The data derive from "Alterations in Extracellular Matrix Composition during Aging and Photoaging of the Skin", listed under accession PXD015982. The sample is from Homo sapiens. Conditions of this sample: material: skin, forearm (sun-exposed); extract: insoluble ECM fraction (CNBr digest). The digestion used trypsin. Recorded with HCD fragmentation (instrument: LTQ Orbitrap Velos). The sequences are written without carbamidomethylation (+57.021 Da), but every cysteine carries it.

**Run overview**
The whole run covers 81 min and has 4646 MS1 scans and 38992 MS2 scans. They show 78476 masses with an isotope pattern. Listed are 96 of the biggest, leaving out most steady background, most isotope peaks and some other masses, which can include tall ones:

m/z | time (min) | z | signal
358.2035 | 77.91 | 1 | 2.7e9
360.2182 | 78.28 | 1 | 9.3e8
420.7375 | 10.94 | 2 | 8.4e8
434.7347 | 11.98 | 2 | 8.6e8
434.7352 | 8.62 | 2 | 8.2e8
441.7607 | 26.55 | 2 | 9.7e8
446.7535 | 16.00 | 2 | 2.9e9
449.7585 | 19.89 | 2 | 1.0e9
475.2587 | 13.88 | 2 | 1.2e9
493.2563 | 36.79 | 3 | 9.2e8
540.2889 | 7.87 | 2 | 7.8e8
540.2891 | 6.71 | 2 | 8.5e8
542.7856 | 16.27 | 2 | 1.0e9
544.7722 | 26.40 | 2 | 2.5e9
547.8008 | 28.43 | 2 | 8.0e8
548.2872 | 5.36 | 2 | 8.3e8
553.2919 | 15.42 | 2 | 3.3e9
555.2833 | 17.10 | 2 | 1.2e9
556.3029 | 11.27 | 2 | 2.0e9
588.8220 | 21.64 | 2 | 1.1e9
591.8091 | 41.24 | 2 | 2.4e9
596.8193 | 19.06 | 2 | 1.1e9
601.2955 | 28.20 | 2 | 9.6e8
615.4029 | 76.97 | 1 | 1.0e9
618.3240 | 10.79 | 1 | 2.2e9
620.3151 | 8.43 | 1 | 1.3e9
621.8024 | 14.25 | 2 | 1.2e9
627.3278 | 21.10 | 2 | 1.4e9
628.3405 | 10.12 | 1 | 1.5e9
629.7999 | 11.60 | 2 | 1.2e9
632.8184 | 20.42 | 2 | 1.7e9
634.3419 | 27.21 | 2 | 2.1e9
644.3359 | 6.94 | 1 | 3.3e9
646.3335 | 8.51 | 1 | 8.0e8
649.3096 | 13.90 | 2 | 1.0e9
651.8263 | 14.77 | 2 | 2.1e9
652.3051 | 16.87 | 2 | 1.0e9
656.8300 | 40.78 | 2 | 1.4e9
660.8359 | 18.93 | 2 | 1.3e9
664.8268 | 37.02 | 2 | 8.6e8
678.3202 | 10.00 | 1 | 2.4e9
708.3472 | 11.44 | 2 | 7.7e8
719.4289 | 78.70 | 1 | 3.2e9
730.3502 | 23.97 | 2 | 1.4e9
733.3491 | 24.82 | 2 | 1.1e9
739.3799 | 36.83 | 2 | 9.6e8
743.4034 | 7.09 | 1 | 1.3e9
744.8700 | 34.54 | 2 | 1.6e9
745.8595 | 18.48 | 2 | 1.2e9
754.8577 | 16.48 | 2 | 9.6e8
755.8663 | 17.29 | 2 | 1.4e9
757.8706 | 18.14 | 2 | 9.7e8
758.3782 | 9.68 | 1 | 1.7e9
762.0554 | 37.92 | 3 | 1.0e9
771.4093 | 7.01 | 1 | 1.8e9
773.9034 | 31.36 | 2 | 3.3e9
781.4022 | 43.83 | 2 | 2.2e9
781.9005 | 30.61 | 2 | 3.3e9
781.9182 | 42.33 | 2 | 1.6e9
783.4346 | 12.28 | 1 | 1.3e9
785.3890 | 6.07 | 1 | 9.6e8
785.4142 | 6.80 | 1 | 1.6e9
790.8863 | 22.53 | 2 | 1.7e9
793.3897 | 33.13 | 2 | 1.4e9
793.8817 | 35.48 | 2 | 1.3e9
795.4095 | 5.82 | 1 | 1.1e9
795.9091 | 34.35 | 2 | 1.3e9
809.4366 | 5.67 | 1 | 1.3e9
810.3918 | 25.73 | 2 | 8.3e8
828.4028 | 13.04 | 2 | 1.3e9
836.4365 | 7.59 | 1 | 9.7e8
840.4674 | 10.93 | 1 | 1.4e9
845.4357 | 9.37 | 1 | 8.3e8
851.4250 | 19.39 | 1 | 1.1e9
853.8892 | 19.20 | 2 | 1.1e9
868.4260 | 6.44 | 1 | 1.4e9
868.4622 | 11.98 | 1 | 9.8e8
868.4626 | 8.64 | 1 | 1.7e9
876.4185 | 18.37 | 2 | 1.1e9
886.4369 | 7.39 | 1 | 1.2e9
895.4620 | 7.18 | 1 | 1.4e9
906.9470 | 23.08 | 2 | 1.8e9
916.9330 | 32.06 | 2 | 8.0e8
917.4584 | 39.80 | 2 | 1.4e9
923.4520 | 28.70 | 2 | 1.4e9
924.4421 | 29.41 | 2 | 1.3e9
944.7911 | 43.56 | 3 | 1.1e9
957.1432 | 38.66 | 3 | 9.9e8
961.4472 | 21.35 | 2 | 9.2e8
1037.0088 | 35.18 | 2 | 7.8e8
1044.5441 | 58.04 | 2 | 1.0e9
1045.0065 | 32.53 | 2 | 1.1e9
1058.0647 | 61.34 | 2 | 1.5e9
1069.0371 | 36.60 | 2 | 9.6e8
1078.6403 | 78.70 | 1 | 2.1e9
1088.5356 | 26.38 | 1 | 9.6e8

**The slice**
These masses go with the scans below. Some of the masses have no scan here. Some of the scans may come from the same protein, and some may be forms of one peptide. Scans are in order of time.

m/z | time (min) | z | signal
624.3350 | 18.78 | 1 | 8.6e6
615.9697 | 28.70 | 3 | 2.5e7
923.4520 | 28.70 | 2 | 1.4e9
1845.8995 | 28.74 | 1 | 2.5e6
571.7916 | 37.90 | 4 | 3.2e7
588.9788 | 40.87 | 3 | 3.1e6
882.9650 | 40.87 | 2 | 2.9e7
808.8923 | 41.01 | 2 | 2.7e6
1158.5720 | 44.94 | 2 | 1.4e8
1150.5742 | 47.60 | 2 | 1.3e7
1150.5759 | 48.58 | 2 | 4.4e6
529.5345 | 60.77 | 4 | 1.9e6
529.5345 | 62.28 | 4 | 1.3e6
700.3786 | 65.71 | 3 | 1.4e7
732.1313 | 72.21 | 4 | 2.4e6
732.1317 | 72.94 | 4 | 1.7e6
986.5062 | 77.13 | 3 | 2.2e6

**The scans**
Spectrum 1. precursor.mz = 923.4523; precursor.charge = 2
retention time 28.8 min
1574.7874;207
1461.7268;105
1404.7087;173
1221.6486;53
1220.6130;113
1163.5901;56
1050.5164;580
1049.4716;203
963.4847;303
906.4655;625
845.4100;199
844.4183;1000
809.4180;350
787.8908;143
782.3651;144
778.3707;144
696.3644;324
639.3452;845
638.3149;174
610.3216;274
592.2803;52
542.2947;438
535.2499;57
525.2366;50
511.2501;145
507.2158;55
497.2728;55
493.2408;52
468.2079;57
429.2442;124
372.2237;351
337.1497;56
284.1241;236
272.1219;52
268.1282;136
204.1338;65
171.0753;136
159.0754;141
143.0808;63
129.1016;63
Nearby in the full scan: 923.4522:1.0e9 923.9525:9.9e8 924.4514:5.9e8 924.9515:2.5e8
Match: TGP[Oxidation]P[Oxidation]GPSGISGPP[Oxidation]GPP[Oxidation]GPAGK (confidence 90%)
Peak assignments:
129.1016: y1-H2O
143.0808: internal GP[Oxidation]-CO
159.0754: b2
171.0753: internal GP[Oxidation]
204.1338: y2
268.1282: internal P[Oxidation]GP
272.1219: b3
284.1241: internal GP[Oxidation]P[Oxidation]
372.2237: y4
429.2442: y5
468.2079: internal P[Oxidation]P[Oxidation]GPS
493.2408: internal PP[Oxidation]GPAG
535.2499: internal PP[Oxidation]GPP[Oxidation]G
542.2947: y6
639.3452: y7
696.3644: y8
778.3707: b9-H2O
787.8908: y18++
809.4180: y9
844.4183: y19++
906.4655: y10
963.4847: y11
1050.5164: y12
1163.5901: y13
1220.6130: y14
1404.7087: y16
1461.7268: y17
1574.7874: y18

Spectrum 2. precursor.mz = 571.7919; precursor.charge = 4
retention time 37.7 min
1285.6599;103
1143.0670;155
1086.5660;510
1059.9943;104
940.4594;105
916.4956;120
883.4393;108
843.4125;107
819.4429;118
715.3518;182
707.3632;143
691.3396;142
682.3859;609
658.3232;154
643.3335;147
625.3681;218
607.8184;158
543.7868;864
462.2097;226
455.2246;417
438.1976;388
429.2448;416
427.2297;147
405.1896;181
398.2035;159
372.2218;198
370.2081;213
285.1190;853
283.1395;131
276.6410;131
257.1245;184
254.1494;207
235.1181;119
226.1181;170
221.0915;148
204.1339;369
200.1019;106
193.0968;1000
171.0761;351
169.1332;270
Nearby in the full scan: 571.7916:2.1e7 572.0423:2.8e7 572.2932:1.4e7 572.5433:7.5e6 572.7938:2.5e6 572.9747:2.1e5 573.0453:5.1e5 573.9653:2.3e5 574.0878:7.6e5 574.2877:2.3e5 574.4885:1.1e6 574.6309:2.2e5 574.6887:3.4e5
Match: GYP[Oxidation]GNIGPVGAAGAP[Oxidation]GPHGPVGPAGK (confidence 35%)
Peak assignments:
171.0761: internal P[Oxidation]G
193.0968: a2
200.1019: internal GAA
204.1339: y2
221.0915: b2
226.1181: internal GPA
235.1181: internal PH
254.1494: internal GPV
257.1245: internal GAAG
283.1395: internal GPAG
285.1190: internal P[Oxidation]GN
372.2218: y4
398.2035: internal P[Oxidation]GNI
405.1896: internal P[Oxidation]GPH
429.2448: y5
455.2246: internal P[Oxidation]GNIG
462.2097: internal P[Oxidation]GPHG
543.7868: y12++
607.8184: y14++
625.3681: y7
643.3335: y15++
682.3859: y8
707.3632: y17++
819.4429: y9
916.4956: y10
1086.5660: y12
1285.6599: y15

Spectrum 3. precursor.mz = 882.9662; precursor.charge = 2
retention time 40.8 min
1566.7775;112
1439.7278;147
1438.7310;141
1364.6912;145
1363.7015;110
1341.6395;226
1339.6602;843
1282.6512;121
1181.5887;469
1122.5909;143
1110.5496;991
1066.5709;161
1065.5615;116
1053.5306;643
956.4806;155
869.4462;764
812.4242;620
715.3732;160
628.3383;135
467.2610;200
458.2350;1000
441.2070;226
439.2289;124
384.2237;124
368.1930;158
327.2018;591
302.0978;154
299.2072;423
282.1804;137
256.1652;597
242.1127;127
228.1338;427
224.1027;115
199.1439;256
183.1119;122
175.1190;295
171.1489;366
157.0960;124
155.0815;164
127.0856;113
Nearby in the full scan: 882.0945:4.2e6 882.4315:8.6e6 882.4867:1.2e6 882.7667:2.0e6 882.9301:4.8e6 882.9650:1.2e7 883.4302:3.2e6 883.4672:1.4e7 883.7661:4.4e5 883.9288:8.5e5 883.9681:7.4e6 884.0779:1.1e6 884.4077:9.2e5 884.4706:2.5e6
Match: VVGAVGTAGPSGPSGLPGER (confidence 99%)
Peak assignments:
127.0856: internal GP-CO
155.0815: internal GP
157.0960: internal VG
171.1489: a2
175.1190: y1
199.1439: b2
224.1027: internal GPS-H2O
228.1338: internal VGA
242.1127: internal GPS
256.1652: b3
299.2072: a4
327.2018: b4
441.2070: y4-NH3
458.2350: y4
628.3383: y6
715.3732: y7
812.4242: y8
869.4462: y9
956.4806: y10
1053.5306: y11
1110.5496: y12
1181.5887: y13
1339.6602: y15
1438.7310: y16
1439.7278: y16 isotope
1566.7775: y18

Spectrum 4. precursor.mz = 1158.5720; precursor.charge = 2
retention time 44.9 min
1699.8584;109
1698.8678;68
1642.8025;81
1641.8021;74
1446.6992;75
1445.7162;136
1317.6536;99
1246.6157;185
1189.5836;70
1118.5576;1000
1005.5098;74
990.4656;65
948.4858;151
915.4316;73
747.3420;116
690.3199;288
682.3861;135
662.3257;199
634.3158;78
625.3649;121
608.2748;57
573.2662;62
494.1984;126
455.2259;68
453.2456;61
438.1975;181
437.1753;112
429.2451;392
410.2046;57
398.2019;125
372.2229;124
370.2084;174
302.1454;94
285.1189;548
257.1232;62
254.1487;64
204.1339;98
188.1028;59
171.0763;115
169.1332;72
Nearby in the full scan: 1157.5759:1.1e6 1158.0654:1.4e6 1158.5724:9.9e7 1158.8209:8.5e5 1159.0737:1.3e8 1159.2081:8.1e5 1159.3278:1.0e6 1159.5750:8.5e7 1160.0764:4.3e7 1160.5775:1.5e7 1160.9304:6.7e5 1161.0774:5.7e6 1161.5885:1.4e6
Match: unassigned

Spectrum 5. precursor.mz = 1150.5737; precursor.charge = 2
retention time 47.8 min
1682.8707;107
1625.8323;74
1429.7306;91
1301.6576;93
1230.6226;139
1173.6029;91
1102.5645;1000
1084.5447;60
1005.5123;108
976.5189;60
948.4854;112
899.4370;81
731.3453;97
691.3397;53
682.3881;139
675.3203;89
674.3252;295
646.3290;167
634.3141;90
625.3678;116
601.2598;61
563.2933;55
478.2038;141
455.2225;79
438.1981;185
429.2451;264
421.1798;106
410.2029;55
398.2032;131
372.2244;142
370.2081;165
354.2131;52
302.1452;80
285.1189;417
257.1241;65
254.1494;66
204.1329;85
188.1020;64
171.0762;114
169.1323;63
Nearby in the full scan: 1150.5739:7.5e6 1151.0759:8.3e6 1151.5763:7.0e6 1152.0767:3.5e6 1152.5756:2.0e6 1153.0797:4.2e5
Match: GYP[Oxidation]GNIGPVGAAGAP[Oxidation]GP[Oxidation]HGPVGPAGK (confidence 20%); alternatively GYP[Oxidation]GNIGPVGAAGAPGP[Oxidation]H[Oxidation]GPVGPAGK (confidence 15%)
Localization is not certain.
Peak assignments, assuming the first:
171.0762: internal P[Oxidation]G
204.1329: y2
254.1494: internal GPV
257.1241: internal GAAG
285.1189: internal P[Oxidation]GN
354.2131: y4-H2O
372.2244: y4
398.2032: internal P[Oxidation]GNI
421.1798: internal P[Oxidation]GP[Oxidation]H
429.2451: y5
455.2225: internal P[Oxidation]GNIG
478.2038: internal P[Oxidation]GP[Oxidation]HG
601.2598: b6-NH3
625.3678: y7
682.3881: y8
1102.5645: y12
1173.6029: y13
1230.6226: y14
1301.6576: y15
1429.7306: y17
1625.8323: y19
1682.8707: y20

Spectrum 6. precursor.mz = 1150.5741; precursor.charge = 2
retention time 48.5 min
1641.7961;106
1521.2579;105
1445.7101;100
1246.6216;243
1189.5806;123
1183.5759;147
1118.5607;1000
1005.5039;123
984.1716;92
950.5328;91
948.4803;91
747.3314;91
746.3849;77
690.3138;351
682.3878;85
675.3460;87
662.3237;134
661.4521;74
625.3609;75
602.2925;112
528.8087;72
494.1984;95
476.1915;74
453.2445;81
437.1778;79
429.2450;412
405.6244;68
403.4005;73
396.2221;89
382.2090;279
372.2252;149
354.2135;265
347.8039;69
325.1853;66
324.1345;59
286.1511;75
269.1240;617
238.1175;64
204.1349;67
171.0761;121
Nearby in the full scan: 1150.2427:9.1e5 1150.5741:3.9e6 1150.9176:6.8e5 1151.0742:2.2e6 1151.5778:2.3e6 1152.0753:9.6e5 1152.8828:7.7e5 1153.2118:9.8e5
Match: unassigned

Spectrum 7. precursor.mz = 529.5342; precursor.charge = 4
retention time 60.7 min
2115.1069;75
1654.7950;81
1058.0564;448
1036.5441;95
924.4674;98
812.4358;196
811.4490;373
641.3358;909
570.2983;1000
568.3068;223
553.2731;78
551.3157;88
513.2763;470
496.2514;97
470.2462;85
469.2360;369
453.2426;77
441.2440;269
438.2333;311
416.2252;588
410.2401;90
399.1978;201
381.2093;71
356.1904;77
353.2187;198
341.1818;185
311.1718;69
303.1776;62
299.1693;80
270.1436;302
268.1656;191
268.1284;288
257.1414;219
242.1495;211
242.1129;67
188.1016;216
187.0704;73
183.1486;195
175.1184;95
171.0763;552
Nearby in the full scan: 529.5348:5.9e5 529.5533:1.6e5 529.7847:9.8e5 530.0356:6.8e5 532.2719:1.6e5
Match: GLP[Oxidation]GVAGAVGEP[Oxidation]GPLGIAGPP[Oxidation]GAR (confidence 35%)
Peak assignments:
171.0763: internal P[Oxidation]G
175.1184: y1
187.0704: internal GE
242.1129: internal P[Oxidation]GA
242.1495: internal GIA
257.1414: y5++
268.1284: internal P[Oxidation]GP
268.1656: internal GPL
270.1436: internal P[Oxidation]GV
299.1693: internal VAGA
303.1776: y3
341.1818: b4
381.2093: internal P[Oxidation]GPL
399.1978: y4-NH3
416.2252: y4
438.2333: internal P[Oxidation]GPLG
469.2360: internal P[Oxidation]GVAGA
496.2514: y5-NH3
513.2763: y5
551.3157: internal P[Oxidation]GPLGI
553.2731: y6-NH3
568.3068: b7
570.2983: y6
641.3358: y7
811.4490: y9
924.4674: b11
1058.0564: precursor++
2115.1069: precursor

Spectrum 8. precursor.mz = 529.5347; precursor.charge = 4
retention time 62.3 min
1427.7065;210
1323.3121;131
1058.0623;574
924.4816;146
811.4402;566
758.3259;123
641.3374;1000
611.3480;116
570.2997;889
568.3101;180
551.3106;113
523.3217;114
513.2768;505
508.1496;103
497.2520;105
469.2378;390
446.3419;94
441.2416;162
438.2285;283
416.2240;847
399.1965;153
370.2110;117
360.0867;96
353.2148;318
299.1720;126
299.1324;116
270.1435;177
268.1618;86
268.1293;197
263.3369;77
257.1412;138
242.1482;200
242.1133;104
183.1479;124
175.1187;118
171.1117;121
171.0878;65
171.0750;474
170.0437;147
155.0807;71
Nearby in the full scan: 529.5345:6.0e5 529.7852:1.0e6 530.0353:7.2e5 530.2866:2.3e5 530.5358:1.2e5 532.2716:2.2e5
Match: GLP[Oxidation]GVAGAVGEP[Oxidation]GPLGIAGPP[Oxidation]GAR (confidence 35%)
Peak assignments:
155.0807: internal GP
171.0750: internal P[Oxidation]G
171.1117: b2
175.1187: y1
242.1133: internal P[Oxidation]GA
242.1482: internal GIA
257.1412: y5++
268.1293: internal P[Oxidation]GP
270.1435: internal P[Oxidation]GV
299.1720: internal VAGA
399.1965: y4-NH3
416.2240: y4
469.2378: internal P[Oxidation]GVAGA
513.2768: y5
568.3101: b7
570.2997: y6
641.3374: y7
811.4402: y9
924.4816: b11
1058.0623: precursor++

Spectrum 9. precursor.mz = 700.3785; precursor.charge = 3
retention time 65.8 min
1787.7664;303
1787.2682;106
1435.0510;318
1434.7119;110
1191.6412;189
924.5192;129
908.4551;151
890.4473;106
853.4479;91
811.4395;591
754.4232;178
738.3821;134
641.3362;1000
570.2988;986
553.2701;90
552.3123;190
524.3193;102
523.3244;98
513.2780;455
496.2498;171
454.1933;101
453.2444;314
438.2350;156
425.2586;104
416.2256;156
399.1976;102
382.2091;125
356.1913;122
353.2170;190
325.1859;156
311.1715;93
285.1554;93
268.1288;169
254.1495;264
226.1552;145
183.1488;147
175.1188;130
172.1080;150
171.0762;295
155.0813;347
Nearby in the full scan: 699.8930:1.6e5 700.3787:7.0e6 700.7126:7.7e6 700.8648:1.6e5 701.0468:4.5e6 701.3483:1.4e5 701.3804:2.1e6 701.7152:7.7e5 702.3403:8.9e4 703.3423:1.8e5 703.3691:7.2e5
Match: GLPGVAGAVGEP[Oxidation]GPLGIAGPP[Oxidation]GAR (confidence 35%)
Peak assignments:
155.0813: internal PG
171.0762: internal P[Oxidation]G
175.1188: y1
254.1495: internal PGV
268.1288: internal P[Oxidation]GP
285.1554: internal GVAG
325.1859: b4
382.2091: internal PGVAG
399.1976: y4-NH3
416.2256: y4
438.2350: internal P[Oxidation]GPLG
453.2444: internal PGVAGA
496.2498: y5-NH3
513.2780: y5
524.3193: a7
552.3123: b7
553.2701: y6-NH3
570.2988: y6
641.3362: y7
754.4232: y8
811.4395: y9
924.5192: y10
1191.6412: y13

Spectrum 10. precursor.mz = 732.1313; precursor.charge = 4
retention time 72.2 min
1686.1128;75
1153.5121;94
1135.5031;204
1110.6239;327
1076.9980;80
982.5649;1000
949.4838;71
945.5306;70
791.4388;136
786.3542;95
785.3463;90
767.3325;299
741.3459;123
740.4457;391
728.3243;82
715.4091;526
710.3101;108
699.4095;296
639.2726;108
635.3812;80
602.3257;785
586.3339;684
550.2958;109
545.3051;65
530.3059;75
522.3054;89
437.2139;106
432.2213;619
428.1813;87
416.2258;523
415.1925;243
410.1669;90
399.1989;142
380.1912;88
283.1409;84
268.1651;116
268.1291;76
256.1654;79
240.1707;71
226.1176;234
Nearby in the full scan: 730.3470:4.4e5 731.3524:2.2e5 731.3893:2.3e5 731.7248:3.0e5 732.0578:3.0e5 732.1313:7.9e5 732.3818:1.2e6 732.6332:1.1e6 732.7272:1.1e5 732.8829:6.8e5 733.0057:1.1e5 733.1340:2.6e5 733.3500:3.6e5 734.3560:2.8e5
Match: GPSGEAGTAGPP[Oxidation]GTPGPQGLLGAPGILGLP[Oxidation]GSR (confidence 35%)
Peak assignments:
226.1176: internal PQ
268.1291: internal GPP[Oxidation]
268.1651: internal PGI
283.1409: internal GPQ
380.1912: internal PGPQ
410.1669: b5-H2O
415.1925: y4-NH3
428.1813: b5
432.2213: y4
437.2139: internal PGPQG
545.3051: y5
550.2958: internal PGPQGL
602.3257: y6
639.2726: b8-H2O
710.3101: b9-H2O
715.4091: y7
728.3243: b9
767.3325: b10-H2O
785.3463: b10
982.5649: y10
1110.6239: y12
1135.5031: b14-H2O
1153.5121: b14

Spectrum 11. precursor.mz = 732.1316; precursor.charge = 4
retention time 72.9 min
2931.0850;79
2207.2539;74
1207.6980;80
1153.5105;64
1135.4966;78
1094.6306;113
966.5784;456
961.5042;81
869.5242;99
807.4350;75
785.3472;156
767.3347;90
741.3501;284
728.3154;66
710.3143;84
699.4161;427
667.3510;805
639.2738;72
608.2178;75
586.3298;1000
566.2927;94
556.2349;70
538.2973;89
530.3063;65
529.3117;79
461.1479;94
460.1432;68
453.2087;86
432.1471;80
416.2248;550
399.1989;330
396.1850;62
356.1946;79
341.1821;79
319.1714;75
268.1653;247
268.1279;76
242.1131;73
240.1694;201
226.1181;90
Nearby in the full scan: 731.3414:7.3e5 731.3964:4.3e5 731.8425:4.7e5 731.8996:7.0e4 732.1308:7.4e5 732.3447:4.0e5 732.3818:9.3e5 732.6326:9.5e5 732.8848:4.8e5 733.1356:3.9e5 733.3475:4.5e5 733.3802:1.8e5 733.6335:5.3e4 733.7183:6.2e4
Match: GPSGEAGTAGPP[Oxidation]GTP[Oxidation]GPQGLLGAPGILGLPGSR (confidence 35%)
Peak assignments:
226.1181: internal PQ
242.1131: b3
268.1279: internal GPP[Oxidation]
268.1653: internal PGI
319.1714: y3
396.1850: internal P[Oxidation]GPQ
399.1989: y4-NH3
416.2248: y4
453.2087: internal P[Oxidation]GPQG
529.3117: y5
556.2349: b7
566.2927: internal P[Oxidation]GPQGL
586.3298: y6
639.2738: b8-H2O
699.4161: y7
710.3143: b9-H2O
728.3154: b9
767.3347: b10-H2O
785.3472: b10
869.5242: y9
966.5784: y10
1094.6306: y12
1135.4966: b14-H2O
1153.5105: b14
1207.6980: y13

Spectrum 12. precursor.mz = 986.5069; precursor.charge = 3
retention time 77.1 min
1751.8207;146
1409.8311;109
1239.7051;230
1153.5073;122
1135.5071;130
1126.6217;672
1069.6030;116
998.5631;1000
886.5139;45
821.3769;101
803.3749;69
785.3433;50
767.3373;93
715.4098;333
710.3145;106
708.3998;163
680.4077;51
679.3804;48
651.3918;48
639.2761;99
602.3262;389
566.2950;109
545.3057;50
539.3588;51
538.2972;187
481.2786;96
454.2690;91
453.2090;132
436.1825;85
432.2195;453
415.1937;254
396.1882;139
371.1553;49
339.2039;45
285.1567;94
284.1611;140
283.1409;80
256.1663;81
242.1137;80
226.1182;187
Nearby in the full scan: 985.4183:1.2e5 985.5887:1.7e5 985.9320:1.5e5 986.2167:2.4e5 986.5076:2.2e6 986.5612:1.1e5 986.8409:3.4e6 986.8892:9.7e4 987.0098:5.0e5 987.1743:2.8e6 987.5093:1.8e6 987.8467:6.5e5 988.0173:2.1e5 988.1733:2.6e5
Match: GPSGEAGTAGPP[Oxidation]GTP[Oxidation]GPQGLLGAP[Oxidation]GILGLP[Oxidation]GSR (confidence 35%)
Peak assignments:
226.1182: internal PQ
242.1137: b3
283.1409: internal GPQ
284.1611: internal P[Oxidation]GI
371.1553: internal PSGE
396.1882: internal P[Oxidation]GPQ
415.1937: y4-NH3
432.2195: y4
453.2090: internal P[Oxidation]GPQG
454.2690: internal P[Oxidation]GILG
545.3057: y5
566.2950: internal P[Oxidation]GPQGL
602.3262: y6
639.2761: b8-H2O
710.3145: b9-H2O
715.4098: y7
767.3373: b10-H2O
785.3433: b10
998.5631: y10
1069.6030: y11
1126.6217: y12
1135.5071: b14-H2O
1153.5073: b14
1239.7051: y13

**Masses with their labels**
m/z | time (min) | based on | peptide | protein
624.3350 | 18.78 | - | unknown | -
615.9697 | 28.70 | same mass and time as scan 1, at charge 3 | TGP[Oxidation]P[Oxidation]GPSGISGPP[Oxidation]GPP[Oxidation]GPAGK | COL1A2
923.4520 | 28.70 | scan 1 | TGP[Oxidation]P[Oxidation]GPSGISGPP[Oxidation]GPP[Oxidation]GPAGK | COL1A2
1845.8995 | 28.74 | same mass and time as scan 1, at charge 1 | TGP[Oxidation]P[Oxidation]GPSGISGPP[Oxidation]GPP[Oxidation]GPAGK | COL1A2
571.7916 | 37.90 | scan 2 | GYP[Oxidation]GNIGPVGAAGAP[Oxidation]GPHGPVGPAGK (only a guess) | COL1A2, if the peptide is right
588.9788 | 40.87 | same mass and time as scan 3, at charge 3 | VVGAVGTAGPSGPSGLPGER | COL1A2
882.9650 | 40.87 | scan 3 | VVGAVGTAGPSGPSGLPGER | COL1A2
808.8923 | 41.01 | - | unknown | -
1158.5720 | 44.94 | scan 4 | unknown | -
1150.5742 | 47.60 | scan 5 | GYP[Oxidation]GNIGPVGAAGAP[Oxidation]GP[Oxidation]HGPVGPAGK (only a guess) | COL1A2, if the peptide is right
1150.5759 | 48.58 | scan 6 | unknown | -
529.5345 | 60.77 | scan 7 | GLP[Oxidation]GVAGAVGEP[Oxidation]GPLGIAGPP[Oxidation]GAR (only a guess) | COL1A2, if the peptide is right
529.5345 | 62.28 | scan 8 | GLP[Oxidation]GVAGAVGEP[Oxidation]GPLGIAGPP[Oxidation]GAR (only a guess) | COL1A2, if the peptide is right
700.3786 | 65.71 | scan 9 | GLPGVAGAVGEP[Oxidation]GPLGIAGPP[Oxidation]GAR (only a guess) | COL1A2, if the peptide is right
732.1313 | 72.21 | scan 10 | GPSGEAGTAGPP[Oxidation]GTPGPQGLLGAPGILGLP[Oxidation]GSR (only a guess) | COL1A2, if the peptide is right
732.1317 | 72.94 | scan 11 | GPSGEAGTAGPP[Oxidation]GTP[Oxidation]GPQGLLGAPGILGLPGSR (only a guess) | COL1A2, if the peptide is right
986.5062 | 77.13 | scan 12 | GPSGEAGTAGPP[Oxidation]GTP[Oxidation]GPQGLLGAP[Oxidation]GILGLP[Oxidation]GSR (only a guess) | COL1A2, if the peptide is right

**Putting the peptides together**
- Scans 1 and 3: 2 peptides of Collagen alpha-2(I) chain (COL1A2, P08123). These scans cover residues 626-645 and 795-815 of its 1366 residues. Scans 2, 5, 7, 8, 9, 10, 11 and 12 may belong here too.